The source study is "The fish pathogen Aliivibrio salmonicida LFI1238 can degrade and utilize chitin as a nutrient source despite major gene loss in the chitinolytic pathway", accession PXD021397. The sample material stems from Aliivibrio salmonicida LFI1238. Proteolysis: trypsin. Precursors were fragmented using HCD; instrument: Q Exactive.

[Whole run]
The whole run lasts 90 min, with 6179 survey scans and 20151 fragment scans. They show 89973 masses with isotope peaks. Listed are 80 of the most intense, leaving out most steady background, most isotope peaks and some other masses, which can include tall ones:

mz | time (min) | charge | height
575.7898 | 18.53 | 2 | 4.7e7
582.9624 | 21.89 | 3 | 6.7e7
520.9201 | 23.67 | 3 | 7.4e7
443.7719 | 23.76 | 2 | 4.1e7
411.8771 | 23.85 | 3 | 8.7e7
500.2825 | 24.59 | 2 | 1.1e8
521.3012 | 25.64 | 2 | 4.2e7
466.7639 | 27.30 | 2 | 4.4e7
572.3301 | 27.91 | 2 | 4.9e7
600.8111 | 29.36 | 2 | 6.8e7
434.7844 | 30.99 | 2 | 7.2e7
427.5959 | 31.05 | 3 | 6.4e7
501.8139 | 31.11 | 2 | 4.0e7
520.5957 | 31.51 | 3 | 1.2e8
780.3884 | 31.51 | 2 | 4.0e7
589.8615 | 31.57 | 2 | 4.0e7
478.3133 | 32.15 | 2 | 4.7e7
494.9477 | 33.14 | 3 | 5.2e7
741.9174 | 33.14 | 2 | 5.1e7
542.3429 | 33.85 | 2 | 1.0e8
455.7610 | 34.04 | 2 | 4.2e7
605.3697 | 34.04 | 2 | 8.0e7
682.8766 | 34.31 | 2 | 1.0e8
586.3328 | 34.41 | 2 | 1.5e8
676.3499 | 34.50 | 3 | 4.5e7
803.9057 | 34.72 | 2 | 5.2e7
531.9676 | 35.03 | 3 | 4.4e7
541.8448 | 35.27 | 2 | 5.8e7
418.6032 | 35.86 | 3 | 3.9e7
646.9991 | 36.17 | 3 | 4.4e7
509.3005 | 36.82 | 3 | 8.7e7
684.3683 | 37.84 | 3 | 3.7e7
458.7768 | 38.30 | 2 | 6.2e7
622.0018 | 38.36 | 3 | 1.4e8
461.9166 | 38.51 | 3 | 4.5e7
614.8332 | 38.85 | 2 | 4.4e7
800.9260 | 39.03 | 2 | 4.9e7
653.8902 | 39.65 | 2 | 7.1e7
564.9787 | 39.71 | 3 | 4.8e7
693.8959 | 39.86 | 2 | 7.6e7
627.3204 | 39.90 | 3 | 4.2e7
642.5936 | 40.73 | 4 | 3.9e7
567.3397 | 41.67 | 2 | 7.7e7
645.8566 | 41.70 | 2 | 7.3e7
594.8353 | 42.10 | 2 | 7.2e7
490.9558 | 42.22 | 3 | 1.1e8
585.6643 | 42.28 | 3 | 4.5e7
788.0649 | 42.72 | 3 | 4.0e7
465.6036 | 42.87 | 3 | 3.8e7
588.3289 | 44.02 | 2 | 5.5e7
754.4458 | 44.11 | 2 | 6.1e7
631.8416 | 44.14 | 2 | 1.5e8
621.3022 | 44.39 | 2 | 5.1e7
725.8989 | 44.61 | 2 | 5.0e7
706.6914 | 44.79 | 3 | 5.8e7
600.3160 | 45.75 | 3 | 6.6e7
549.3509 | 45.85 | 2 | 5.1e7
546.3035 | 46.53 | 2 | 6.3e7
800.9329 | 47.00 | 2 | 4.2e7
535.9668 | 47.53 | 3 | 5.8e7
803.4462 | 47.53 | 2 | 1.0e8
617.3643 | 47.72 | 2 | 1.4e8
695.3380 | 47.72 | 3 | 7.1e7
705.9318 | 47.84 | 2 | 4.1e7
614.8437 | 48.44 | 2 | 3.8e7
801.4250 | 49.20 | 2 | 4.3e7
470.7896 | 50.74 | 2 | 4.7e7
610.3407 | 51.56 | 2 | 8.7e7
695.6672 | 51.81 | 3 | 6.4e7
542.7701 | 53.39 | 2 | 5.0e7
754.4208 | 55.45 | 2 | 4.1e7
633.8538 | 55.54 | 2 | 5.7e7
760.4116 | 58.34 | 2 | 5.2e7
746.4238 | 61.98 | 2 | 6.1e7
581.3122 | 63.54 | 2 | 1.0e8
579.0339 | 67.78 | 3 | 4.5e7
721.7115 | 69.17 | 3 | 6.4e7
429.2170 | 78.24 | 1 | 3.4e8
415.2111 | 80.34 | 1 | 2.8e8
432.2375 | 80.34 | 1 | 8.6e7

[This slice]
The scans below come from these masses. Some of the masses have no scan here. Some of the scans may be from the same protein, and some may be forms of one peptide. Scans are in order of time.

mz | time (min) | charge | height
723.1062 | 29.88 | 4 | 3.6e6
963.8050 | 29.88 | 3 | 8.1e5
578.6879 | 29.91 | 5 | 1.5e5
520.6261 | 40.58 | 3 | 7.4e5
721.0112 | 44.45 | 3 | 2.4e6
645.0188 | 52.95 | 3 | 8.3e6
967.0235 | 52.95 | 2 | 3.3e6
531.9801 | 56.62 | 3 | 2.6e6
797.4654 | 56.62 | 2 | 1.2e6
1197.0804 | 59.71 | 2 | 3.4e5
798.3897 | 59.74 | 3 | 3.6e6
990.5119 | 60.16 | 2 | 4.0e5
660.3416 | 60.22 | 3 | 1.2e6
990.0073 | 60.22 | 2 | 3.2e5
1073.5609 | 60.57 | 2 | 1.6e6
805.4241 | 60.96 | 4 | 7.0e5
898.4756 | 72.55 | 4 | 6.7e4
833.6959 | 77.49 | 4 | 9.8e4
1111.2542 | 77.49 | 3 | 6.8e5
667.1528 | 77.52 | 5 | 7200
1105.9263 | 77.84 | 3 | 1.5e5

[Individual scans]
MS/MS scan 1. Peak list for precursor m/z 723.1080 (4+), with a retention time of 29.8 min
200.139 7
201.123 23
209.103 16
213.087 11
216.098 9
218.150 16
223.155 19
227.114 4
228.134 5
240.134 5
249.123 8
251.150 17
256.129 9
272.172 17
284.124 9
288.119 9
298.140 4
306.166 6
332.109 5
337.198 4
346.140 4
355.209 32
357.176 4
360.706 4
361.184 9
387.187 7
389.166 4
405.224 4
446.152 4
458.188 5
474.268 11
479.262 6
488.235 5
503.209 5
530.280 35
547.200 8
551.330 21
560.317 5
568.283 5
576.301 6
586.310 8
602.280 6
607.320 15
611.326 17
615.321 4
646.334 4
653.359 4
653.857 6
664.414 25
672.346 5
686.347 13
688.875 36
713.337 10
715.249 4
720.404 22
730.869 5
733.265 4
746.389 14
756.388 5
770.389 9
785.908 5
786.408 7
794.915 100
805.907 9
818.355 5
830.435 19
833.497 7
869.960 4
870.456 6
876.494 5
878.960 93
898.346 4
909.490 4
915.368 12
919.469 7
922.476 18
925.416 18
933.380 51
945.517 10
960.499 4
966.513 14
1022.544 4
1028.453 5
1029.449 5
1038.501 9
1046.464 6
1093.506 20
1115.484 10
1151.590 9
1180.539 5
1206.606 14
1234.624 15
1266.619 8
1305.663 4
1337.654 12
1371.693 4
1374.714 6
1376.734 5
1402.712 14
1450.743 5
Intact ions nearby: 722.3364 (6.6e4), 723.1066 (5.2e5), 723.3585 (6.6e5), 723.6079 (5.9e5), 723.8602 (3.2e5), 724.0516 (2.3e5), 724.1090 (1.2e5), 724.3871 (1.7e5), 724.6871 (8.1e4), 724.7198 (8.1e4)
Fragment matches:
- 200.139: y(2)-H2O
- 201.123: b(2)
- 209.103: HA internal
- 213.087: PD internal
- 216.098: TN internal
- 218.150: y(2)
- 240.134: b(3)-H2O
- 256.129: SPA internal
- 284.124: APD internal
- 288.119: TGE internal
- 332.109: TDD internal
- 337.198: y(3)-H2O
- 355.209: y(3)
- 387.187: b(4)
- 389.166: TGET internal
- 405.224: PVHA internal
- 446.152: NTDD internal
- 488.235: b(5)
- 530.280: y(14)+++
- 551.330: y(5)
- 560.317: y(10)++
- 586.310: y(16)+++
- 602.280: b(6)
- 615.321: y(17)+++
- 653.359: y(11)++
- 653.857: y(11)++ isotope
- 664.414: y(6)
- 688.875: y(12)++
- 713.337: PDAWSR internal
- 746.389: y(13)++
- 785.908: y(14)-H2O++
- 786.408: y(14)-NH3++
- 794.915: y(14)++
- 818.355: b(8)
- 830.435: y(15)++
- 869.960: y(16)-H2O++
- 870.456: y(16)-H2O++ isotope
- 876.494: y(8)
- 878.960: y(16)++
- 915.368: b(9)-H2O
- 922.476: y(17)++
- 933.380: b(9)
- 1028.453: b(10)-H2O
- 1029.449: b(10)-H2O isotope
- 1046.464: b(10)
- 1115.484: b(11)-H2O
- 1376.734: y(12)
Best hit: VTGETNTDDLSPAPDAWSRPDIPVHAK
Estimated confidence: confident
Lower-ranked matches: none in contention
From: Aconitate hydratase B (acnB, B6EL27)

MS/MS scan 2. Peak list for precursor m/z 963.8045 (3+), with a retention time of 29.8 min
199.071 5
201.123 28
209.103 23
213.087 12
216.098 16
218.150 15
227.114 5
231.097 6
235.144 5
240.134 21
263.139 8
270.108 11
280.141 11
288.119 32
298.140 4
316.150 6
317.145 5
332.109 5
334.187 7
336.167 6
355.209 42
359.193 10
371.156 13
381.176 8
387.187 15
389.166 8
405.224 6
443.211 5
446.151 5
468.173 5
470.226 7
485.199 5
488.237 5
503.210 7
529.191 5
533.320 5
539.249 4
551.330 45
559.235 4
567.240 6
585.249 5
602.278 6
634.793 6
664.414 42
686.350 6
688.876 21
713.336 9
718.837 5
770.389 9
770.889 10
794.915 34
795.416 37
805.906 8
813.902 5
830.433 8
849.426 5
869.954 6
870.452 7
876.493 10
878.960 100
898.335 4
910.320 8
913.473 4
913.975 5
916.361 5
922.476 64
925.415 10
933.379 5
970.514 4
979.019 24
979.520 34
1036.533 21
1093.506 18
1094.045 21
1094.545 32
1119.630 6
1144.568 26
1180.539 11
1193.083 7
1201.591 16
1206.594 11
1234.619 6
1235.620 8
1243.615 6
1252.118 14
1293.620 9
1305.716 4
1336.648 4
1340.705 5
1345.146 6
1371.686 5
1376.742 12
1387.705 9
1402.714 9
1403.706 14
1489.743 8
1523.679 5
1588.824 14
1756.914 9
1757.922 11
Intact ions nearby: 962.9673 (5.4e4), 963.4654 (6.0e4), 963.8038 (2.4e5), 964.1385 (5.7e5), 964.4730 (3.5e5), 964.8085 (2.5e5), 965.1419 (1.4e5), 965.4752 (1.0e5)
The same neutral mass as scan 1, in a different charge state and at about the same time. Recurring here: scan 1's y(6), y(8), y(12), y(12)++, y(14)++, y(15)++, y(16)++ and y(17)++.
Fragment matches:
- 201.123: b(2)
- 209.103: HA internal
- 213.087: PD internal
- 216.098: TN internal
- 218.150: y(2)
- 231.097: ET internal
- 240.134: b(3)-H2O
- 270.108: TGE-H2O internal
- 288.119: TGE internal
- 298.140: DLS-H2O internal
- 316.150: DLS internal
- 317.145: TNT internal
- 332.109: TDD internal
- 334.187: PVH internal
- 355.209: y(3)
- 359.193: a(4)
- 381.176: PAPD internal
- 387.187: b(4)
- 389.166: TGET internal
- 405.224: PVHA internal
- 446.151: NTDD internal
- 470.226: b(5)-H2O
- 488.237: b(5)
- 551.330: y(5)
- 585.249: b(6)-NH3
- 602.278: b(6)
- 664.414: y(6)
- 688.876: y(12)++
- 713.336: PDAWSR internal
- 794.915: y(14)++
- 795.416: y(14)++ isotope
- 830.433: y(15)++
- 869.954: y(16)-H2O++
- 870.452: y(16)-NH3++
- 876.493: y(8)
- 878.960: y(16)++
- 913.473: y(17)-H2O++
- 913.975: y(17)-H2O++ isotope
- 916.361: b(9)-NH3
- 922.476: y(17)++
- 933.379: b(9)
- 979.019: y(18)++
- 979.520: y(18)++ isotope
- 1036.533: y(19)++
- 1094.045: y(20)++
- 1094.545: y(20)++ isotope
- 1119.630: y(10)
- 1144.568: y(21)++
- 1193.083: y(22)-NH3++
- 1201.591: y(22)++
- 1252.118: y(23)++
- 1305.716: y(11)
- 1345.146: y(25)++
- 1376.742: y(12)
- 1588.824: y(14)
- 1756.914: y(16)
- 1757.922: y(16) isotope
Best hit: VTGETNTDDLSPAPDAWSRPDIPVHAK
Estimated confidence: confident
Lower-ranked matches: none in contention
From: Aconitate hydratase B (acnB, B6EL27)

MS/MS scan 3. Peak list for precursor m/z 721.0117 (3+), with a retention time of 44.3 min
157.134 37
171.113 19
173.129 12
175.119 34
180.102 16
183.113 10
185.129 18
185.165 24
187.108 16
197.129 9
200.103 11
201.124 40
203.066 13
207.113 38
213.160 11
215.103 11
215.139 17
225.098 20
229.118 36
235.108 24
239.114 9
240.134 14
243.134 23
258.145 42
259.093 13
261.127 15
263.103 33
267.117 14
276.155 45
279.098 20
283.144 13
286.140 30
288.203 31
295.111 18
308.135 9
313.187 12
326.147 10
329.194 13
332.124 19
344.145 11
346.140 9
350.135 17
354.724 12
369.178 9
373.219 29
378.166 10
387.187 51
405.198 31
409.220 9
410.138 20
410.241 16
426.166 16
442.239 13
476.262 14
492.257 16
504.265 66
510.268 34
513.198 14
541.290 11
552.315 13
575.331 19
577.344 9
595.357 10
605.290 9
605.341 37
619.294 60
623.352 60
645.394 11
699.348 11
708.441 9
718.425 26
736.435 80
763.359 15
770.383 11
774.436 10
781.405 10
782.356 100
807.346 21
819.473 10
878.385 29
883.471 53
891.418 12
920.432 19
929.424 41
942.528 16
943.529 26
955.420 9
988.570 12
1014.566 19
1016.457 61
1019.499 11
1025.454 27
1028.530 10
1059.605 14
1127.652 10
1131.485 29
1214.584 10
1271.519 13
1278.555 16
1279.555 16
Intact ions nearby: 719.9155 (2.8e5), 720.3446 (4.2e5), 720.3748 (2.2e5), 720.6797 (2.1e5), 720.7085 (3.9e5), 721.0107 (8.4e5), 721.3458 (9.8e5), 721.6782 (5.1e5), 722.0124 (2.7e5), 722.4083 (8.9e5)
Fragment matches:
- 157.134: a(2)
- 173.129: LS-CO internal
- 183.113: LS-H2O internal
- 185.129: b(2)
- 187.108: DV-CO internal
- 197.129: TL-H2O internal
- 201.124: LS internal
- 203.066: DS internal
- 207.113: SF-CO internal
- 215.103: DV internal
- 215.139: TL internal
- 225.098: SH internal
- 229.118: VE internal
- 235.108: SF internal
- 239.114: HT internal
- 258.145: y(2)-H2O
- 259.093: EE internal
- 261.127: LM[Oxidation] internal
- 263.103: FD internal
- 267.117: M[Oxidation]F-CO internal
- 276.155: y(2)
- 279.098: YD internal
- 295.111: M[Oxidation]F internal
- 308.135: SHT-H2O internal
- 326.147: SHT internal
- 332.124: FDS-H2O internal
- 344.145: DVE internal
- 350.135: FDS internal
- 378.166: YDV internal
- 387.187: y(3)-H2O
- 405.198: y(3)
- 409.220: b(4)
- 410.138: M[Oxidation]FD internal
- 426.166: FYD internal
- 442.239: b(8)++
- 492.257: b(5)-H2O
- 504.265: y(4)
- 510.268: b(5)
- 513.198: DSFY internal
- 595.357: a(6)
- 605.341: b(6)-H2O
- 619.294: y(5)
- 623.352: b(6)
- 708.441: a(7)
- 718.425: b(7)-H2O
- 736.435: b(7)
- 782.356: y(6)
- 819.473: b(8)-CH4SO
- 883.471: b(8)
- 929.424: y(7)
- 1016.457: y(8)
- 1131.485: y(9)
- 1214.584: b(11)-H2O
- 1278.555: y(10)
- 1279.555: y(10) isotope
Best hit: ALSHTLLM[Oxidation]FDSFYDVEEK
Estimated confidence: confident
Lower-ranked matches: none in contention
From: Aconitate hydratase B (acnB, B6EL27)

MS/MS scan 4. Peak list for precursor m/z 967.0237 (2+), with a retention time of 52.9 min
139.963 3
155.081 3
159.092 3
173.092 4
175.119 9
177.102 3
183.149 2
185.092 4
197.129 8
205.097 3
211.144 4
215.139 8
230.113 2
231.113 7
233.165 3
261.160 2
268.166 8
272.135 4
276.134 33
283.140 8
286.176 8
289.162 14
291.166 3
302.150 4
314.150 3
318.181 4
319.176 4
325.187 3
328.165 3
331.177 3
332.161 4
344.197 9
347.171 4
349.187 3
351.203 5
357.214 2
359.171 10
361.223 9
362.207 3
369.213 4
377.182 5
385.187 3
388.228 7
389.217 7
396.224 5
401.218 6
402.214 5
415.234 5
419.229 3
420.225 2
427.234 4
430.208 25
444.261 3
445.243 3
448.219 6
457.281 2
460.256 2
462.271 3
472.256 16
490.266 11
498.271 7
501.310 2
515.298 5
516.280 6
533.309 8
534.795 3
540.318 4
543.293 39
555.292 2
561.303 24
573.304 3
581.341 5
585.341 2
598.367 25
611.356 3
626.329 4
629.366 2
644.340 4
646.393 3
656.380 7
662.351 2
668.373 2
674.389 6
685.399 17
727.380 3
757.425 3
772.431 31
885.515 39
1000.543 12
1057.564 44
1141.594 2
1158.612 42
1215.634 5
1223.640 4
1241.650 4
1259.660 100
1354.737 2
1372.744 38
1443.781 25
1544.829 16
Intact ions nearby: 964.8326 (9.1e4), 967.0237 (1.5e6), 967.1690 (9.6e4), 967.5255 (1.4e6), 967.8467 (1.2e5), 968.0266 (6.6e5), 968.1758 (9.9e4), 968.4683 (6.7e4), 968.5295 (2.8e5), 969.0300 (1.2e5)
Fragment matches:
- 155.081: TA-H2O internal
- 173.092: TA internal
- 175.119: y(1)
- 177.102: GF-CO internal
- 183.149: PL-CO internal
- 185.092: SP internal
- 197.129: LT-H2O internal
- 205.097: GF internal
- 211.144: PL internal
- 215.139: LT internal
- 233.165: FL-CO internal
- 261.160: FL internal
- 268.166: LTA-H2O internal
- 272.135: y(2)-NH3
- 276.134: b(3)
- 286.176: LTA internal
- 289.162: y(2)
- 318.181: GFL internal
- 344.197: FLT-H2O internal
- 361.223: a(4)
- 362.207: FLT internal
- 388.228: y(3)
- 389.217: b(4)
- 419.229: GFLT internal
- 462.271: a(5)
- 472.256: b(5)-H2O
- 490.266: b(5)
- 501.310: y(4)
- 533.309: a(6)
- 543.293: b(6)-H2O
- 561.303: b(6)
- 581.341: y(5)-NH3
- 598.367: y(5)
- 646.393: a(7)
- 656.380: b(7)-H2O
- 668.373: y(6)-NH3
- 674.389: b(7)
- 685.399: y(6)
- 757.425: b(8)-H2O
- 772.431: y(7)
- 885.515: y(8)
- 1000.543: y(9)
- 1057.564: y(10)
- 1141.594: y(11)-NH3
- 1158.612: y(11)
- 1241.650: y(12)-H2O
- 1259.660: y(12)
- 1354.737: y(13)-H2O
- 1372.744: y(13)
- 1443.781: y(14)
- 1544.829: y(15)
Best hit: AGFLTAITTGDISSPLVNR
Estimated confidence: confident
Lower-ranked matches: none in contention
From: Aconitate hydratase B (acnB, B6EL27)

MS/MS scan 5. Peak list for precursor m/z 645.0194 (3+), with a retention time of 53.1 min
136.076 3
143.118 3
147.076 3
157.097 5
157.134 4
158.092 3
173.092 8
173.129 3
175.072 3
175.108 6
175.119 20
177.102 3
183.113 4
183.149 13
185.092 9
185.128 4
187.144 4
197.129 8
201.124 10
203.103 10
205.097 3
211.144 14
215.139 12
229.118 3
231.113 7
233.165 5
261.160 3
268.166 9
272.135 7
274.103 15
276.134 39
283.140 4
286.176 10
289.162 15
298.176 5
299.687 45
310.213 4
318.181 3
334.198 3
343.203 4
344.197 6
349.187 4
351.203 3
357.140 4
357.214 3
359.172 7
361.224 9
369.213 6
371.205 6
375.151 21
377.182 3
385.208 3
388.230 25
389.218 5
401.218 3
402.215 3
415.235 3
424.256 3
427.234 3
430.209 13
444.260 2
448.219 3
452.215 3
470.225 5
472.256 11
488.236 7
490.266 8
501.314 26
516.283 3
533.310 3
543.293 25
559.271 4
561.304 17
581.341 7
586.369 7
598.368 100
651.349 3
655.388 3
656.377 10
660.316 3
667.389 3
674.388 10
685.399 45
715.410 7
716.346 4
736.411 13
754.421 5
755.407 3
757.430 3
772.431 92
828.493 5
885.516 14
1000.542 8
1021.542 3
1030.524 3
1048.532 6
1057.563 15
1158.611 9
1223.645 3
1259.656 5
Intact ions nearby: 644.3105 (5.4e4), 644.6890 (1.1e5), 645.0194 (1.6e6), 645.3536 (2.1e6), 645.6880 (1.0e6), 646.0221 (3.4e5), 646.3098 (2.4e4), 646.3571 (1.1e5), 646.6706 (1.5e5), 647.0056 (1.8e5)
The same neutral mass as scan 4, in a different charge state and at about the same time. The peaks in common include that scan's y(5), y(6), y(7), y(8), y(9), y(10), y(11) and y(12).
Fragment matches:
- 147.076: SS-CO internal
- 157.097: SP-CO internal
- 157.134: AI-CO internal
- 158.092: y(1)-NH3
- 173.092: TA internal
- 173.129: IS-CO internal
- 175.072: SS internal
- 175.108: TT-CO internal
- 175.119: y(1)
- 177.102: GF-CO internal
- 183.113: IS-H2O internal
- 183.149: PL-CO internal
- 185.092: SP internal
- 185.128: AI internal
- 187.144: LT-CO internal
- 197.129: LT-H2O internal
- 201.124: IS internal
- 203.103: TT internal
- 205.097: GF internal
- 211.144: PL internal
- 215.139: LT internal
- 229.118: DI internal
- 233.165: FL-CO internal
- 261.160: FL internal
- 268.166: LTA-H2O internal
- 272.135: y(2)-NH3
- 274.103: TGD internal
- 276.134: b(3)
- 286.176: LTA internal
- 289.162: y(2)
- 298.176: SPL internal
- 299.687: y(5)++
- 310.213: PLV internal
- 318.181: GFL internal
- 334.198: y(6)-H2O++
- 343.203: y(6)++
- 361.224: a(4)
- 371.205: b(4)-H2O
- 375.151: TTGD internal
- 385.208: ISSP internal
- 388.230: y(3)
- 389.218: b(4)
- 424.256: PLVN internal
- 472.256: b(5)-H2O
- 490.266: b(5)
- 501.314: y(4)
- 533.310: a(6)
- 543.293: b(6)-H2O
- 561.304: b(6)
- 581.341: y(5)-NH3
- 598.368: y(5)
- 656.377: b(7)-H2O
- 667.389: y(6)-H2O
- 674.388: b(7)
- 685.399: y(6)
- 754.421: y(7)-H2O
- 755.407: y(7)-NH3
- 757.430: b(8)-H2O
- 772.431: y(7)
- 885.516: y(8)
- 1000.542: y(9)
- 1030.524: b(11)-H2O
- 1048.532: b(11)
- 1057.563: y(10)
- 1158.611: y(11)
- 1259.656: y(12)
Best hit: AGFLTAITTGDISSPLVNR
Estimated confidence: confident
Lower-ranked matches: none in contention
From: Aconitate hydratase B (acnB, B6EL27)
Probably co-isolated: KDITEEFQILEGGLLAR, 3+, precursor 644.69. Ions: b(3) 357.214, y(6) 586.369, y(7) 715.410, b(6) 716.346, y(8) 828.493

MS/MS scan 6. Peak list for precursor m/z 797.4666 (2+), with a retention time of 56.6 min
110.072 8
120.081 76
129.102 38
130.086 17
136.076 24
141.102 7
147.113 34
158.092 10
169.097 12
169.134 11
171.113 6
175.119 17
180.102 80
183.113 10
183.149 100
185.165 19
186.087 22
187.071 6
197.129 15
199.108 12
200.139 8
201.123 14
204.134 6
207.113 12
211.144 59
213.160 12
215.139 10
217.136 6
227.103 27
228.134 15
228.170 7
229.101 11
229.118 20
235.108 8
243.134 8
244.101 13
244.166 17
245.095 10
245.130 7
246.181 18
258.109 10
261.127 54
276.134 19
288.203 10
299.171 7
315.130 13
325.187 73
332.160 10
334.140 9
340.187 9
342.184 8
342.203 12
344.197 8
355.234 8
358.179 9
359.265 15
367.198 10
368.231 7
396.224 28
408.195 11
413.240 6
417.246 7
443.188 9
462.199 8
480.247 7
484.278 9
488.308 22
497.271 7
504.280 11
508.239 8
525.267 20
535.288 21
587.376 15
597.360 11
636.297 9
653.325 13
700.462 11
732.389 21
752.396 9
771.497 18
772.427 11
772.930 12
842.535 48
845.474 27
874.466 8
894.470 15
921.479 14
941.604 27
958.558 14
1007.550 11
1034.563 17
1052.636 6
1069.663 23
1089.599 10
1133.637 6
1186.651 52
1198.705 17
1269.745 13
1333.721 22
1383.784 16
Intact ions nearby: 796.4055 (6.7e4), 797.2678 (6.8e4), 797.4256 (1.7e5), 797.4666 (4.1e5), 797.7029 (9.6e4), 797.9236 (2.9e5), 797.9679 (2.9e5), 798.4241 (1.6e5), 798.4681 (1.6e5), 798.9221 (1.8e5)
Fragment matches:
- 129.102: y(1)-H2O
- 130.086: y(1)-NH3
- 147.113: y(1)
- 183.149: a(2)
- 211.144: b(2)
- 228.170: y(2)-H2O
- 246.181: y(2)
- 299.171: LNA internal
- 315.130: NAE internal
- 325.187: b(3)
- 342.203: LVE internal
- 355.234: VAAL internal
- 359.265: y(3)
- 368.231: a(4)
- 396.224: b(4)
- 413.240: ALVE internal
- 443.188: NAEQ internal
- 488.308: y(4)
- 497.271: a(5)
- 508.239: b(5)-NH3
- 525.267: b(5)
- 587.376: y(5)
- 636.297: b(6)-NH3
- 653.325: b(6)
- 700.462: y(6)
- 752.396: b(7)
- 771.497: y(7)
- 842.535: y(8)
- 894.470: b(9)
- 941.604: y(9)
- 1007.550: b(10)
- 1052.636: y(10)-NH3
- 1069.663: y(10)
- 1089.599: b(11)-NH3
- 1198.705: y(11)
- 1269.745: y(12)
- 1383.784: y(13)
Best hit: PLNAEQVAALVELVK
Estimated confidence: confident
Lower-ranked matches: none in contention
From: Aconitate hydratase B (acnB, B6EL27)

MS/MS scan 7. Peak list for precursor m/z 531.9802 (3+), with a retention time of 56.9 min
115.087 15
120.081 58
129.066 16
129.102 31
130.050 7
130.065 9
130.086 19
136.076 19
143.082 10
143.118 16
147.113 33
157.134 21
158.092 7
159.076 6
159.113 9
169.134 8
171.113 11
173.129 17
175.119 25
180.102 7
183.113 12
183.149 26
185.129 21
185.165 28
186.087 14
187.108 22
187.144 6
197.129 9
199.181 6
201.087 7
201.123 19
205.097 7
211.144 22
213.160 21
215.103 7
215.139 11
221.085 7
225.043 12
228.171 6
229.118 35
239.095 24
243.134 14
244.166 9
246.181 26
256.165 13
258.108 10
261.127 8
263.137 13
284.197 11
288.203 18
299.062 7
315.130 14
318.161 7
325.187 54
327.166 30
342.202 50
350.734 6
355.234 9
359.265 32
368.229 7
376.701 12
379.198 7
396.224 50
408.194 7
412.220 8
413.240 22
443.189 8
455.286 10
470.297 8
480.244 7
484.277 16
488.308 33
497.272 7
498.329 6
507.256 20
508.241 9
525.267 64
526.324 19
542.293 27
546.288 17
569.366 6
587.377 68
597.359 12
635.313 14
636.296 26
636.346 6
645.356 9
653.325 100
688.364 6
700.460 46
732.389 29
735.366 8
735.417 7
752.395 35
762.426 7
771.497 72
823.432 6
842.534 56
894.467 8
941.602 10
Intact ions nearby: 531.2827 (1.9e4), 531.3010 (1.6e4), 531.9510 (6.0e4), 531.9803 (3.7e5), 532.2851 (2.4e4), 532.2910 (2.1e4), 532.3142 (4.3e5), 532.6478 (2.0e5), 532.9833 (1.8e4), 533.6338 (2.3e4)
The same neutral mass as scan 6, in a different charge state and at about the same time. The peaks in common include that scan's y(2), y(3), y(4), y(5), y(6), y(7), y(8) and y(9).
Fragment matches:
- 115.087: AA-CO internal
- 129.102: y(1)-H2O
- 130.086: y(1)-NH3
- 143.082: AA internal
- 143.118: VA-CO internal
- 147.113: y(1)
- 157.134: AL-CO internal
- 158.092: NA-CO internal
- 171.113: VA internal
- 183.149: a(2)
- 185.129: AL internal
- 185.165: LV-CO internal
- 186.087: NA internal
- 201.087: AE internal
- 201.123: VE-CO internal
- 211.144: b(2)
- 213.160: LV internal
- 215.139: EL-CO internal
- 228.171: y(2)-H2O
- 229.118: VE internal
- 243.134: EL internal
- 246.181: y(2)
- 256.165: AAL internal
- 258.108: EQ internal
- 284.197: ALV internal
- 315.130: NAE internal
- 325.187: b(3)
- 342.202: LVE internal
- 350.734: y(6)++
- 355.234: VAAL internal
- 359.265: y(3)
- 368.229: a(4)
- 379.198: b(4)-NH3
- 396.224: b(4)
- 413.240: ALVE internal
- 443.189: NAEQ internal
- 455.286: LVEL internal
- 470.297: y(4)-H2O
- 488.308: y(4)
- 497.272: a(5)
- 507.256: b(5)-H2O
- 508.241: b(5)-NH3
- 525.267: b(5)
- 526.324: y(10)-H2O++
- 569.366: y(5)-H2O
- 587.377: y(5)
- 635.313: b(6)-H2O
- 636.296: b(6)-NH3
- 653.325: b(6)
- 700.460: y(6)
- 735.366: b(7)-NH3
- 752.395: b(7)
- 771.497: y(7)
- 823.432: b(8)
- 842.534: y(8)
- 894.467: b(9)
- 941.602: y(9)
Best hit: PLNAEQVAALVELVK
Estimated confidence: confident
Lower-ranked matches: none in contention
From: Aconitate hydratase B (acnB, B6EL27)

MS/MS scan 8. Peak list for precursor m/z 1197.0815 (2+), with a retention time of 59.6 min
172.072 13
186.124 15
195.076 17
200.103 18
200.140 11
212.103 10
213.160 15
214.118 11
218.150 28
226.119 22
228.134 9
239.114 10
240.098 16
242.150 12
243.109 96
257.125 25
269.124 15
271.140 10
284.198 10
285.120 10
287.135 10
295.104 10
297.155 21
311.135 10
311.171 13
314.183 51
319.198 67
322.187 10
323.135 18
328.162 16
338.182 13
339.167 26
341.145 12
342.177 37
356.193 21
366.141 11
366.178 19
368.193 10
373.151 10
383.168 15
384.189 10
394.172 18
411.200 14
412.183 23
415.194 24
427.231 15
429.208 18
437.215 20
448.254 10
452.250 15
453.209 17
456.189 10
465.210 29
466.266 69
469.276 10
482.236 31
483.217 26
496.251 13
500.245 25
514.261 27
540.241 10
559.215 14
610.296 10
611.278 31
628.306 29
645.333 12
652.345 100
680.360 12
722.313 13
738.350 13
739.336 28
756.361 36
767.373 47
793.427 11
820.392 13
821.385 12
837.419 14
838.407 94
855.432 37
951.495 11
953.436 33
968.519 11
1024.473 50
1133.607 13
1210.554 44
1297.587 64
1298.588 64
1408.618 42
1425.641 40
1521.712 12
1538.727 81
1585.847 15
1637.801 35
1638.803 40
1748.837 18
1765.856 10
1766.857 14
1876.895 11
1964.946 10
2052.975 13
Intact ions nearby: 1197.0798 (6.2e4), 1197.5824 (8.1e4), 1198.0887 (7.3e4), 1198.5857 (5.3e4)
Fragment matches:
- 172.072: GN internal
- 186.124: NV-CO internal
- 200.103: AQ internal
- 200.140: y(2)-H2O
- 213.160: VI internal
- 214.118: NV internal
- 218.150: y(2)
- 228.134: QV internal
- 242.150: IQ internal
- 243.109: b(3)
- 257.125: QQ internal
- 269.124: SAQ-H2O internal
- 271.140: GNV internal
- 287.135: SAQ internal
- 314.183: a(4)
- 319.198: y(3)
- 328.162: AQQ internal
- 342.177: b(4)
- 356.193: QQV internal
- 373.151: WAD internal
- 411.200: b(5)-H2O
- 412.183: b(5)-NH3
- 415.194: SAQQ internal
- 427.231: AQQV internal
- 429.208: b(5)
- 448.254: y(4)-H2O
- 466.266: y(4)
- 469.276: QQVI internal
- 482.236: b(6)-H2O
- 483.217: b(6)-NH3
- 500.245: b(6)
- 610.296: b(7)-H2O
- 611.278: b(7)-NH3
- 628.306: b(7)
- 652.345: y(5)
- 738.350: b(8)-H2O
- 739.336: b(8)-NH3
- 756.361: b(8)
- 767.373: y(6)
- 820.392: y(7)-H2O
- 821.385: y(7)-NH3
- 837.419: b(9)-H2O
- 838.407: y(7)
- 855.432: b(9)
- 951.495: b(10)-NH3
- 953.436: y(8)
- 968.519: b(10)
- 1024.473: y(9)
- 1210.554: y(10)
- 1297.587: y(11)
- 1298.588: y(11) isotope
- 1408.618: y(12)-NH3
- 1425.641: y(12)
- 1521.712: y(13)-NH3
- 1538.727: y(13)
- 1637.801: y(14)
- 1638.803: y(14) isotope
- 1748.837: y(15)-NH3
- 1765.856: y(15)
- 1766.857: y(15) isotope
- 1876.895: y(16)-NH3
- 1964.946: y(17)
Best hit: AGNVSAQQVIQSWADADWFTAK
Estimated confidence: confident
Lower-ranked matches: none in contention
From: Aconitate hydratase B (acnB, B6EL27)

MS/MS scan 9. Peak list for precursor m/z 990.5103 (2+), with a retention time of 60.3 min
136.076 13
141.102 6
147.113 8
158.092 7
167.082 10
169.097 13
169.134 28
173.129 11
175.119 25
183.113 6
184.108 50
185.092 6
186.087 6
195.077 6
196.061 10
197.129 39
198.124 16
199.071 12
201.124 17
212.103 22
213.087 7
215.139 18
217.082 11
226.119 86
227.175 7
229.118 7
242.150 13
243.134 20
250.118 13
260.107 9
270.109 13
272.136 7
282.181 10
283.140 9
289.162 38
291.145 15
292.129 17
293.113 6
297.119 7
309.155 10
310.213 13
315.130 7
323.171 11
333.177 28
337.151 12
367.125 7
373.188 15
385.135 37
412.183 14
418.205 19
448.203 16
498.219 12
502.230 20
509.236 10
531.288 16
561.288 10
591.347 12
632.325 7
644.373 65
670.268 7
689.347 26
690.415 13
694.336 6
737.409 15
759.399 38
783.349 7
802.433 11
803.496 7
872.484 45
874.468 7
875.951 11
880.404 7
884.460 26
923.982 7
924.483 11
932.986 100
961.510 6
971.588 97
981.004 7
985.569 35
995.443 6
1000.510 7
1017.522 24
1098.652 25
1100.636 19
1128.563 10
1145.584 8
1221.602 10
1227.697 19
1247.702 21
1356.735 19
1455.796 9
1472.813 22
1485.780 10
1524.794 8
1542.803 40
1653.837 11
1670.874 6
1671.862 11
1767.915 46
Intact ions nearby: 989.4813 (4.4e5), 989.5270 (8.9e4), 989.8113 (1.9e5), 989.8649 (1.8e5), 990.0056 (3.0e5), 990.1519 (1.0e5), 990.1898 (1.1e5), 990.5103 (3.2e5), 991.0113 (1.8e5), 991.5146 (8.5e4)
Fragment matches:
- 158.092: y(1)-NH3
- 175.119: y(1)
- 184.108: a(2)
- 186.087: QG internal
- 195.077: b(2)-NH3
- 198.124: PQ-CO internal
- 201.124: LD-CO internal
- 212.103: b(2)
- 215.139: EL-CO internal
- 226.119: PQ internal
- 227.175: LL internal
- 229.118: LD internal
- 243.134: EL internal
- 272.136: y(2)-NH3
- 283.140: PQG internal
- 289.162: y(2)
- 291.145: b(3)-H2O
- 292.129: b(3)-NH3
- 297.119: QGE-H2O internal
- 309.155: b(3)
- 315.130: QGE internal
- 323.171: PPQ internal
- 412.183: PQGE internal
- 418.205: y(3)
- 509.236: PPQGE internal
- 531.288: y(4)
- 644.373: y(5)
- 670.268: PQGEEE internal
- 759.399: y(6)
- 872.484: y(7)
- 875.951: y(15)-NH3++
- 884.460: y(15)++
- 923.982: y(16)-H2O++
- 924.483: y(16)-H2O++ isotope
- 932.986: y(16)++
- 981.004: prec-H2O++
- 985.569: y(8)
- 1098.652: y(9)
- 1227.697: y(10)
- 1356.735: y(11)
- 1485.780: y(12)
- 1524.794: y(13)-H2O
- 1542.803: y(13)
- 1653.837: y(14)-NH3
- 1670.874: y(14)
- 1767.915: y(15)
Best hit: NPPQGEEELLLDLLENR at M+1
Estimated confidence: confident
Lower-ranked matches: none in contention
From: Aconitate hydratase B (acnB, B6EL27)

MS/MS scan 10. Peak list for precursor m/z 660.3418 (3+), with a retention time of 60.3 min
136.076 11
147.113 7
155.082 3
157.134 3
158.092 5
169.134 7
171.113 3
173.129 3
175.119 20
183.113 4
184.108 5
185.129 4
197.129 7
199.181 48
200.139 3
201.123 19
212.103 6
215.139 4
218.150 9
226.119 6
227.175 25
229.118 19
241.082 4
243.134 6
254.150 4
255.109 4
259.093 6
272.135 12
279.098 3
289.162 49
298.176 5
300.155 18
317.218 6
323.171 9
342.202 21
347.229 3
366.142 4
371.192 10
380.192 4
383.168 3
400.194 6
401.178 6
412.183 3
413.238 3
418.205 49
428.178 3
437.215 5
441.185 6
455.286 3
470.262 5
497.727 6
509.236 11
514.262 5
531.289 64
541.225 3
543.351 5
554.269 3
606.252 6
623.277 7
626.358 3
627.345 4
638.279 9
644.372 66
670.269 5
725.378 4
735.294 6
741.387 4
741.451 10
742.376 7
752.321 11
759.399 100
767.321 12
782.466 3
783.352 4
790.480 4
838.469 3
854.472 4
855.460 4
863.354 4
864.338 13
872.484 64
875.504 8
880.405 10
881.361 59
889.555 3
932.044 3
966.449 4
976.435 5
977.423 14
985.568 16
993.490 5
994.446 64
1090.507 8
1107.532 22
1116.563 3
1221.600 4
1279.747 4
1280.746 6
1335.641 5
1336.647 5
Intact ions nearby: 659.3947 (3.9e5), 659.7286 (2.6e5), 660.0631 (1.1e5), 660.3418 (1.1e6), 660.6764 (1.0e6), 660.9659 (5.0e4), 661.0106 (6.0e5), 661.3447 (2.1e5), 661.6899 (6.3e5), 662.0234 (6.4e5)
Fragment matches:
- 158.092: y(1)-NH3
- 175.119: y(1)
- 184.108: a(2)
- 199.181: LL-CO internal
- 201.123: LD-CO internal
- 212.103: b(2)
- 215.139: EL-CO internal
- 226.119: PQ internal
- 227.175: LL internal
- 229.118: LD internal
- 241.082: EE-H2O internal
- 243.134: EL internal
- 259.093: EE internal
- 272.135: y(2)-NH3
- 289.162: y(2)
- 323.171: PPQ internal
- 342.202: LLD internal
- 380.192: PPQG internal
- 400.194: y(3)-H2O
- 401.178: y(3)-NH3
- 412.183: PQGE internal
- 418.205: y(3)
- 437.215: b(4)
- 455.286: LLLD internal
- 470.262: LLEN internal
- 509.236: PPQGE internal
- 514.262: y(4)-NH3
- 531.289: y(4)
- 541.225: PQGEE internal
- 606.252: b(6)-NH3
- 623.277: b(6)
- 626.358: y(5)-H2O
- 627.345: y(5)-NH3
- 638.279: PPQGEE internal
- 644.372: y(5)
- 670.269: PQGEEE internal
- 735.294: b(7)-NH3
- 741.387: y(6)-H2O
- 742.376: y(6)-NH3
- 752.321: b(7)
- 759.399: y(6)
- 854.472: y(7)-H2O
- 855.460: y(7)-NH3
- 863.354: b(8)-H2O
- 864.338: b(8)-NH3
- 872.484: y(7)
- 881.361: b(8)
- 966.449: a(9)
- 976.435: b(9)-H2O
- 977.423: b(9)-NH3
- 985.568: y(8)
- 994.446: b(9)
- 1090.507: b(10)-NH3
- 1107.532: b(10)
- 1335.641: b(12)
- 1336.647: b(12) isotope
Best hit: NPPQGEEELLLDLLENR
Estimated confidence: confident
Lower-ranked matches: none in contention
From: Aconitate hydratase B (acnB, B6EL27)

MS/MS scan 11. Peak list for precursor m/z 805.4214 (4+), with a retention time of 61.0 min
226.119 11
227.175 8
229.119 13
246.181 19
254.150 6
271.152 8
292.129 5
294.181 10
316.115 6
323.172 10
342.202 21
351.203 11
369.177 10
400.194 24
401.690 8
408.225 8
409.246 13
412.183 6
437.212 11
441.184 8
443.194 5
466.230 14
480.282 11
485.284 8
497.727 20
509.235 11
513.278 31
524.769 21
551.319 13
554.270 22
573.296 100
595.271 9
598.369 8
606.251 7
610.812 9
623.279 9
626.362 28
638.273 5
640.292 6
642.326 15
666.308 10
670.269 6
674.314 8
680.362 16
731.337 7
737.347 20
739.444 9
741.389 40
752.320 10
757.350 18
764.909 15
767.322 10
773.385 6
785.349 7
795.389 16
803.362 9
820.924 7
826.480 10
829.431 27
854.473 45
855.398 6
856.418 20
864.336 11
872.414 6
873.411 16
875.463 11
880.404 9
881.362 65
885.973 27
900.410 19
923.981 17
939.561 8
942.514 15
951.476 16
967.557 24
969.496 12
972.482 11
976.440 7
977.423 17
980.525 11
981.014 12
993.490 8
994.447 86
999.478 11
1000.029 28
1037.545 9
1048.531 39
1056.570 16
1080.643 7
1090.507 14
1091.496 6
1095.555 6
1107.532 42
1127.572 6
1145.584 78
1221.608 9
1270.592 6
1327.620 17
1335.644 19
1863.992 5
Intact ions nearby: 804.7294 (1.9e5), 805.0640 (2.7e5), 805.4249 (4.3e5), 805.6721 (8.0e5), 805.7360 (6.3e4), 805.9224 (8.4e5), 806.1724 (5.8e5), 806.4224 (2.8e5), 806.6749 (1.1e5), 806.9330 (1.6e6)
Relative to scan 10, this peptide measures about 1239.65 Da heavier. Recurring here: that scan's b(4), b(6), b(7), b(8), b(9), b(10) and b(12).
Fragment matches:
- 226.119: PQ internal
- 227.175: LL internal
- 229.119: LD internal
- 246.181: y(2)
- 254.150: PGV internal
- 271.152: NR internal
- 292.129: b(3)-NH3
- 316.115: GEE internal
- 323.172: PPQ internal
- 342.202: LLD internal
- 351.203: PPGV internal
- 369.177: PGVD internal
- 400.194: ENR internal
- 409.246: y(3)
- 412.183: PQGE internal
- 437.212: b(4)
- 466.230: PPGVD internal
- 480.282: y(4)
- 509.235: PPQGE internal
- 513.278: LENR internal
- 524.769: y(10)++
- 551.319: y(5)
- 573.296: y(11)++
- 595.271: PPGVDE internal
- 606.251: b(6)-NH3
- 623.279: b(6)
- 670.269: PQGEEE internal
- 680.362: y(6)
- 752.320: b(7)
- 764.909: y(14)++
- 795.389: y(7)
- 820.924: y(15)-NH3++
- 829.431: y(15)++
- 864.336: b(8)-NH3
- 881.362: b(8)
- 885.973: y(16)++
- 942.514: y(17)++
- 951.476: y(9)
- 972.482: b(17)-NH3++
- 976.440: b(9)-H2O
- 977.423: b(9)-NH3
- 994.447: b(9)
- 1000.029: y(18)++
- 1037.545: b(18)++
- 1048.531: y(10)
- 1056.570: y(19)++
- 1090.507: b(10)-NH3
- 1107.532: b(10)
- 1127.572: y(11)-H2O
- 1145.584: y(11)
- 1335.644: b(12)
Best hit: NPPQGEEELLLDLLENRIPPGVDEAAYVK
Estimated confidence: confident
Lower-ranked matches: none in contention
From: Aconitate hydratase B (acnB, B6EL27)

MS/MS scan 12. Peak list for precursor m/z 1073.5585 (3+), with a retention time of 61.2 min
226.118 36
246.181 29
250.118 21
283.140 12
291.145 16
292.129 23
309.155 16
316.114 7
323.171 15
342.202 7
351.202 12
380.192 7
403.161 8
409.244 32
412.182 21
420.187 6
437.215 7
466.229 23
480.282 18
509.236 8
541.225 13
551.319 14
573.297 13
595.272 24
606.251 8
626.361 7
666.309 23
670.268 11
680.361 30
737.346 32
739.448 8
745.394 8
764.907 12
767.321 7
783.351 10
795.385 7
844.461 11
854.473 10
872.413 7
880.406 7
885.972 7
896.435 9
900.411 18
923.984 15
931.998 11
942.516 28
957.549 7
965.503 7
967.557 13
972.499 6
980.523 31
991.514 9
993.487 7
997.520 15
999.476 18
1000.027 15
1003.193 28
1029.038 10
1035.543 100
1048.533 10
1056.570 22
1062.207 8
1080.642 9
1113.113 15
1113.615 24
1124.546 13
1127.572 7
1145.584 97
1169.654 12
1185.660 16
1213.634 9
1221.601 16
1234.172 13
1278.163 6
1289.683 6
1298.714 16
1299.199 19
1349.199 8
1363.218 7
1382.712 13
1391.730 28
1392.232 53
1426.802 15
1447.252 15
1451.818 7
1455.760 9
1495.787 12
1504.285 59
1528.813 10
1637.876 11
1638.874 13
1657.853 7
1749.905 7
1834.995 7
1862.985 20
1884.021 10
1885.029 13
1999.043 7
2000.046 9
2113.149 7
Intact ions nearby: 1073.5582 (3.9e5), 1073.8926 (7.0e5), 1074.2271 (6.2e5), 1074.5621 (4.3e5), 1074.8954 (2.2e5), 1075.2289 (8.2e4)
Same neutral mass as scan 11, in a different charge state and at about the same time. Shared peaks include that scan's y(10), y(11), y(11)++, y(14)++, y(16)++, y(17)++, y(18)++ and y(19)++.
Fragment matches:
- 226.118: PQ internal
- 246.181: y(2)
- 283.140: PQG internal
- 291.145: b(3)-H2O
- 292.129: b(3)-NH3
- 309.155: b(3)
- 316.114: GEE internal
- 323.171: PPQ internal
- 342.202: LLD internal
- 351.202: PPGV internal
- 380.192: PPQG internal
- 409.244: y(3)
- 412.182: PQGE internal
- 420.187: b(4)-NH3
- 437.215: b(4)
- 466.229: PPGVD internal
- 480.282: y(4)
- 509.236: PPQGE internal
- 541.225: PQGEE internal
- 551.319: y(5)
- 573.297: y(11)++
- 595.272: PPGVDE internal
- 606.251: b(6)-NH3
- 670.268: PQGEEE internal
- 680.361: y(6)
- 764.907: y(14)++
- 795.385: y(7)
- 885.972: y(16)++
- 942.516: y(17)++
- 991.514: y(18)-NH3++
- 1000.027: y(18)++
- 1003.193: y(27)+++
- 1029.038: b(18)-NH3++
- 1035.543: y(28)+++
- 1048.533: y(10)
- 1056.570: y(19)++
- 1113.113: y(20)++
- 1113.615: y(20)++ isotope
- 1127.572: y(11)-H2O
- 1145.584: y(11)
- 1169.654: y(21)++
- 1234.172: y(22)++
- 1289.683: y(23)-H2O++
- 1363.218: y(24)++
- 1382.712: y(25)-H2O++
- 1391.730: y(25)++
- 1392.232: y(25)++ isotope
- 1447.252: y(26)-NH3++
- 1455.760: y(26)++
- 1504.285: y(27)++
- 1528.813: y(14)
- 1657.853: y(15)
- 1884.021: y(17)
- 1885.029: y(17) isotope
- 1999.043: y(18)
- 2000.046: y(18) isotope
Best hit: NPPQGEEELLLDLLENRIPPGVDEAAYVK
Estimated confidence: confident
Lower-ranked matches: none in contention
From: Aconitate hydratase B (acnB, B6EL27)

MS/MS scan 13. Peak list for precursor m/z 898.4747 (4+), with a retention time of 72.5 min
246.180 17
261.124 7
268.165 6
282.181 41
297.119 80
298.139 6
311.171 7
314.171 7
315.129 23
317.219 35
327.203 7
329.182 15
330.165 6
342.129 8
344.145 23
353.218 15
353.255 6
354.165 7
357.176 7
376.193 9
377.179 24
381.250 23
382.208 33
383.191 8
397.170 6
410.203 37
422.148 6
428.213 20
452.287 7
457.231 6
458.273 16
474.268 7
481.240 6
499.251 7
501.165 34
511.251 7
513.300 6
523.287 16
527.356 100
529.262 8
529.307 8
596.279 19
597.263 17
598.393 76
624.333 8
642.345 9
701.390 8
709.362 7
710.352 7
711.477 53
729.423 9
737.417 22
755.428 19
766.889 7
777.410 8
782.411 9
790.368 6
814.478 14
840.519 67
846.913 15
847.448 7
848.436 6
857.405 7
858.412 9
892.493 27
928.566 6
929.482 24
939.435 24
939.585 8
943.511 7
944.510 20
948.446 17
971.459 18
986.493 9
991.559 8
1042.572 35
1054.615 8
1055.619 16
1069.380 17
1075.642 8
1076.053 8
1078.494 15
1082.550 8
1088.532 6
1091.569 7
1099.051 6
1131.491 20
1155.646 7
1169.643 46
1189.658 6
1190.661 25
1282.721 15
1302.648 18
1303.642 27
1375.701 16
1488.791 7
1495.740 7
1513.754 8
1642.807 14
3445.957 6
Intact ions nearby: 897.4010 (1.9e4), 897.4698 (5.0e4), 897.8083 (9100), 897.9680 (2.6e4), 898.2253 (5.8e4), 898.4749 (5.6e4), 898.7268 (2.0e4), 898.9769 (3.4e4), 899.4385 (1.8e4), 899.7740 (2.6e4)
Fragment matches:
- 246.180: y(2)
- 282.181: LAP internal
- 311.171: b(3)-H2O
- 314.171: AEL internal
- 317.219: y(3)
- 329.182: b(3)
- 344.145: LDD internal
- 353.218: APIA internal
- 381.250: PIAV internal
- 382.208: b(4)-H2O
- 383.191: b(4)-NH3
- 457.231: LLDD internal
- 511.251: b(5)-H2O
- 527.356: y(5)
- 529.262: b(5)
- 598.393: y(6)
- 624.333: b(6)-H2O
- 642.345: b(6)
- 711.477: y(7)
- 737.417: b(7)-H2O
- 755.428: b(7)
- 790.368: b(15)++
- 840.519: y(8)
- 846.913: b(16)++
- 939.435: b(18)-NH3++
- 939.585: y(9)
- 1054.615: y(10)
- 1055.619: y(10) isotope
- 1088.532: b(21)-H2O++
- 1169.643: y(11)
- 1282.721: y(12)
- 1302.648: b(13)
- 1303.642: b(13) isotope
Best hit: EKAAELLGTM[Oxidation]QGGYNIDSLVSLLDDVELAPIAVK at M+2
Estimated confidence: probable
Lower-ranked matches: none in contention
From: Aconitate hydratase B (acnB, B6EL27)

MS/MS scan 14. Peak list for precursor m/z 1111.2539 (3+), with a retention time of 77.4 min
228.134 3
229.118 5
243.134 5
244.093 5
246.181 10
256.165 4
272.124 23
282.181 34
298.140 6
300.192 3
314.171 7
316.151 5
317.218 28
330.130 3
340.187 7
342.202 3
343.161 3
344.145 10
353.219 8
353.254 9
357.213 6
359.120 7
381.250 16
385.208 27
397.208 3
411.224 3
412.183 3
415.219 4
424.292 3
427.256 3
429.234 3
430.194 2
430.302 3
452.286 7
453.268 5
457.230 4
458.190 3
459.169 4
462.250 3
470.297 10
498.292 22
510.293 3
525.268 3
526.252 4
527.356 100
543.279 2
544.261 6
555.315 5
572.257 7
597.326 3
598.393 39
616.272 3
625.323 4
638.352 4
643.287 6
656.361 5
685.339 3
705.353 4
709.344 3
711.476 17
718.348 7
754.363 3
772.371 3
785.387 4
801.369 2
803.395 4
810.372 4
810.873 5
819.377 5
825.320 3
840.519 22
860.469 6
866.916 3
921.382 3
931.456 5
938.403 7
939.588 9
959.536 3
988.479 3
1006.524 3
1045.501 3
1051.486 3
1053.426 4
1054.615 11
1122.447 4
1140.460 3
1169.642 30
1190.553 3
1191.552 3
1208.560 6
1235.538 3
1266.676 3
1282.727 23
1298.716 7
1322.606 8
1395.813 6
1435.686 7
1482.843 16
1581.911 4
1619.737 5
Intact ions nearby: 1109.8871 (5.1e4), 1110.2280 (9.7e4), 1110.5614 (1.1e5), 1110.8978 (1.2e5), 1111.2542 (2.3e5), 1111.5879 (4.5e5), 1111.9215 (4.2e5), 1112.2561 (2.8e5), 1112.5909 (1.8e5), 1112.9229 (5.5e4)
Fragment matches:
- 228.134: NI internal
- 229.118: ID internal
- 243.134: EL internal
- 246.181: y(2)
- 272.124: b(3)
- 282.181: LAP internal
- 298.140: IDS-H2O internal
- 300.192: y(3)-NH3
- 314.171: AEL internal
- 316.151: IDS internal
- 317.218: y(3)
- 330.130: DDV internal
- 342.202: LLD internal
- 343.161: NID internal
- 344.145: LDD internal
- 353.219: APIA internal
- 357.213: a(4)
- 381.250: PIAV internal
- 385.208: b(4)
- 411.224: ELAP internal
- 415.219: DSLV internal
- 427.256: AELL internal
- 429.234: IDSL internal
- 430.194: NIDS internal
- 430.302: y(4)
- 457.230: LLDD internal
- 459.169: DDVE internal
- 470.297: y(9)++
- 498.292: b(5)
- 527.356: y(5)
- 555.315: b(6)
- 598.393: y(6)
- 638.352: b(7)-H2O
- 656.361: b(7)
- 711.476: y(7)
- 785.387: b(8)-H2O
- 803.395: b(8)
- 840.519: y(8)
- 931.456: b(9)
- 939.588: y(9)
- 988.479: b(10)
- 1045.501: b(11)
- 1054.615: y(10)
- 1169.642: y(11)
- 1190.553: b(12)-H2O
- 1191.552: b(12)-H2O isotope
- 1208.560: b(12)
- 1282.727: y(12)
- 1322.606: b(13)
- 1395.813: y(13)
- 1435.686: b(14)
- 1482.843: y(14)
- 1581.911: y(15)
- 1619.737: b(16)-H2O
Best hit: AAELLGTM[Oxidation]QGGYNIDSLVSLLDDVELAPIAVK
Estimated confidence: confident
Lower-ranked matches: none in contention
From: Aconitate hydratase B (acnB, B6EL27)

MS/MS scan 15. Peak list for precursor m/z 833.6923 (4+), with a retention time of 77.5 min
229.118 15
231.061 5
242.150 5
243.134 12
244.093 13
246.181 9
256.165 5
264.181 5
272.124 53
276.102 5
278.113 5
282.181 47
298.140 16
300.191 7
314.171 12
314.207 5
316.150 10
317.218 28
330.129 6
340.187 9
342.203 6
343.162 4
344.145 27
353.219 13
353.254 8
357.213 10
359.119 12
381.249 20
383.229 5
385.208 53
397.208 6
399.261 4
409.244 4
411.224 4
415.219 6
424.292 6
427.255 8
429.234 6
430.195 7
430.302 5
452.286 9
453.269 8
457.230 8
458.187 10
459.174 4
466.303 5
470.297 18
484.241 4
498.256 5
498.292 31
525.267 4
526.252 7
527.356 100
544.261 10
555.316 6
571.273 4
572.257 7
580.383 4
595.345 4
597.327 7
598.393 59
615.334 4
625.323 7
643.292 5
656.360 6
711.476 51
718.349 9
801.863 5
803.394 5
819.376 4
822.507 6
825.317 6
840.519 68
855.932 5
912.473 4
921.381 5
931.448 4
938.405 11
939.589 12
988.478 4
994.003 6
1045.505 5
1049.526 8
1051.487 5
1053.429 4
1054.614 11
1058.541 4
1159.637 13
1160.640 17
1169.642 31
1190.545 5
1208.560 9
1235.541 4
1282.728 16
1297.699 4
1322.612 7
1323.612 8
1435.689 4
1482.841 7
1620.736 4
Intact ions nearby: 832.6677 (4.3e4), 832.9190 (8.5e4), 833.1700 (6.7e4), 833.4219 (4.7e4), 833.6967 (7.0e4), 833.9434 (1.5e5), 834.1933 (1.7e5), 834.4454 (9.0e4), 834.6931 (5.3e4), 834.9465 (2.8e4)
The same neutral mass as scan 14, in a different charge state and at about the same time. Recurring here: that scan's y(7), y(8), y(9), y(9)++, y(10), y(11), y(12) and y(14).
Fragment matches:
- 229.118: ID internal
- 231.061: DD internal
- 243.134: EL internal
- 246.181: y(2)
- 264.181: y(5)++
- 272.124: b(3)
- 276.102: M[Oxidation]Q internal
- 278.113: YN internal
- 282.181: LAP internal
- 298.140: IDS-H2O internal
- 300.191: y(3)-NH3
- 314.171: AEL internal
- 314.207: SLL internal
- 316.150: IDS internal
- 317.218: y(3)
- 330.129: DDV internal
- 342.203: LLD internal
- 343.162: NID internal
- 344.145: LDD internal
- 353.219: APIA internal
- 357.213: a(4)
- 381.249: PIAV internal
- 385.208: b(4)
- 411.224: ELAP internal
- 415.219: DSLV internal
- 427.255: AELL internal
- 429.234: IDSL internal
- 430.195: NIDS internal
- 430.302: y(4)
- 457.230: LLDD internal
- 459.174: DDVE internal
- 470.297: y(9)++
- 498.292: b(5)
- 527.356: y(5)
- 555.316: b(6)
- 598.393: y(6)
- 656.360: b(7)
- 711.476: y(7)
- 803.394: b(8)
- 822.507: y(8)-H2O
- 840.519: y(8)
- 931.448: b(9)
- 939.589: y(9)
- 988.478: b(10)
- 1045.505: b(11)
- 1054.614: y(10)
- 1169.642: y(11)
- 1190.545: b(12)-H2O
- 1208.560: b(12)
- 1282.728: y(12)
- 1322.612: b(13)
- 1323.612: b(13) isotope
- 1435.689: b(14)
- 1482.841: y(14)
Best hit: AAELLGTM[Oxidation]QGGYNIDSLVSLLDDVELAPIAVK
Estimated confidence: confident
Lower-ranked matches: none in contention
From: Aconitate hydratase B (acnB, B6EL27)

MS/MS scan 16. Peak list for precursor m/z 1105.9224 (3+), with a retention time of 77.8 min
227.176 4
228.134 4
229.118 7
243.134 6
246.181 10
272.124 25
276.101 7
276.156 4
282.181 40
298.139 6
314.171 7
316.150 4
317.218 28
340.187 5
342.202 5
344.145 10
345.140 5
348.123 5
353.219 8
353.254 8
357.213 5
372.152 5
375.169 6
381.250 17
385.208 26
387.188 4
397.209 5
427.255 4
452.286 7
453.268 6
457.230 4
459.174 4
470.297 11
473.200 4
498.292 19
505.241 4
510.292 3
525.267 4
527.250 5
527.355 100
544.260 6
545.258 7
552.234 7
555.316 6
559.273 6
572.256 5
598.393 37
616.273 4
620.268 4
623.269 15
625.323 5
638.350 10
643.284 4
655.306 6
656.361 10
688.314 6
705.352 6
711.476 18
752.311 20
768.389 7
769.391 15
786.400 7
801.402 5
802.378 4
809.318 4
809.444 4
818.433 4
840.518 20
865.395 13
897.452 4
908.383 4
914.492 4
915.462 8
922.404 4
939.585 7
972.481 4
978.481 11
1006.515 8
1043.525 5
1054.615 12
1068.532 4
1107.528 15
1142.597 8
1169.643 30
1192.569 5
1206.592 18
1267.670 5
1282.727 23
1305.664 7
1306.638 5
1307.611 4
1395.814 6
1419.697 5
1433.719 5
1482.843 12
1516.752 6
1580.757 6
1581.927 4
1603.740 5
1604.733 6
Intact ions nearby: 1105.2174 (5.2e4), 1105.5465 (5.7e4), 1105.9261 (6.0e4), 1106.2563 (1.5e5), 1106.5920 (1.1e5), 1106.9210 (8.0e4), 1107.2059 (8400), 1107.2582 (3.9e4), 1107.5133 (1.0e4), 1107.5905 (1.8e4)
Relative to scan 14, the neutral mass is about 15.99 Da lighter. The peaks in common include scan 14's y(8), y(9), y(9)++, y(10), y(11), y(12), y(13) and y(14). Shifted by that mass: scan 14's b(9) to 915.462, b(10) to 972.481, b(12) to 1192.569, b(14) to 1419.697.
Fragment matches:
- 227.176: LL internal
- 228.134: NI internal
- 229.118: ID internal
- 243.134: EL internal
- 246.181: y(2)
- 272.124: b(3)
- 282.181: LAP internal
- 298.139: IDS-H2O internal
- 314.171: AEL internal
- 316.150: IDS internal
- 317.218: y(3)
- 342.202: LLD internal
- 344.145: LDD internal
- 353.219: APIA internal
- 357.213: a(4)
- 381.250: PIAV internal
- 385.208: b(4)
- 427.255: AELL internal
- 457.230: LLDD internal
- 459.174: DDVE internal
- 470.297: y(9)++
- 498.292: b(5)
- 527.355: y(5)
- 555.316: b(6)
- 598.393: y(6)
- 638.350: b(7)-H2O
- 656.361: b(7)
- 711.476: y(7)
- 769.391: b(8)-H2O
- 840.518: y(8)
- 897.452: b(9)-H2O
- 915.462: b(9)
- 939.585: y(9)
- 972.481: b(10)
- 1054.615: y(10)
- 1169.643: y(11)
- 1192.569: b(12)
- 1282.727: y(12)
- 1395.814: y(13)
- 1419.697: b(14)
- 1482.843: y(14)
- 1603.740: b(16)-H2O
- 1604.733: b(16)-NH3
Best hit: AAELLGTMQGGYNIDSLVSLLDDVELAPIAVK
Estimated confidence: confident
Lower-ranked matches: none in contention
From: Aconitate hydratase B (acnB, B6EL27)
Probably co-isolated: GELDPLAIQQADENGAYFIFLSTISNELSR, 3+, precursor 1104.56. Ions: b(6) 625.323, y(6) 705.352, b(8) 809.444, y(7) 818.433, y(9) 1006.515

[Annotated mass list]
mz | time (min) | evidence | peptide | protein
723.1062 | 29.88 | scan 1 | VTGETNTDDLSPAPDAWSRPDIPVHAK | acnB
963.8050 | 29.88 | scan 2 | VTGETNTDDLSPAPDAWSRPDIPVHAK | acnB
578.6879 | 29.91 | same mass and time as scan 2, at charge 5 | VTGETNTDDLSPAPDAWSRPDIPVHAK | acnB
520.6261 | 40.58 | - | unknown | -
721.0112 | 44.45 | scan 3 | ALSHTLLM[Oxidation]FDSFYDVEEK | acnB
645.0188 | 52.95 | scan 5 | AGFLTAITTGDISSPLVNR | acnB
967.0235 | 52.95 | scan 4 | AGFLTAITTGDISSPLVNR | acnB
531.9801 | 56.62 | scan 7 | PLNAEQVAALVELVK | acnB
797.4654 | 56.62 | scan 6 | PLNAEQVAALVELVK | acnB
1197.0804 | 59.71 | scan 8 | AGNVSAQQVIQSWADADWFTAK | acnB
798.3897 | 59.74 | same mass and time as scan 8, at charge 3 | AGNVSAQQVIQSWADADWFTAK | acnB
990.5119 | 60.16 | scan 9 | NPPQGEEELLLDLLENR at M+1 | acnB
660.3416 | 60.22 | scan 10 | NPPQGEEELLLDLLENR | acnB
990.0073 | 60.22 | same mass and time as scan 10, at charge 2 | NPPQGEEELLLDLLENR | acnB
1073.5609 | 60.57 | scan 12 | NPPQGEEELLLDLLENRIPPGVDEAAYVK | acnB
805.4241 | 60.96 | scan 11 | NPPQGEEELLLDLLENRIPPGVDEAAYVK | acnB
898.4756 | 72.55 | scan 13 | EKAAELLGTM[Oxidation]QGGYNIDSLVSLLDDVELAPIAVK at M+2 | acnB
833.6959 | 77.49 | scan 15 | AAELLGTM[Oxidation]QGGYNIDSLVSLLDDVELAPIAVK | acnB
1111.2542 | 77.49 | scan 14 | AAELLGTM[Oxidation]QGGYNIDSLVSLLDDVELAPIAVK | acnB
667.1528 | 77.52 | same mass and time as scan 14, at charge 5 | AAELLGTM[Oxidation]QGGYNIDSLVSLLDDVELAPIAVK | acnB
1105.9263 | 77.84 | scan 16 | AAELLGTMQGGYNIDSLVSLLDDVELAPIAVK | acnB

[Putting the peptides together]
- Scans 1, 2, 3, 4, 5, 6, 7, 8, 9, 10, 11, 12, 13, 14, 15 and 16: 9 peptides of Aconitate hydratase B (acnB, B6EL27). These scans cover residues 21-135, 138-159 and 173-199 of its 862 residues.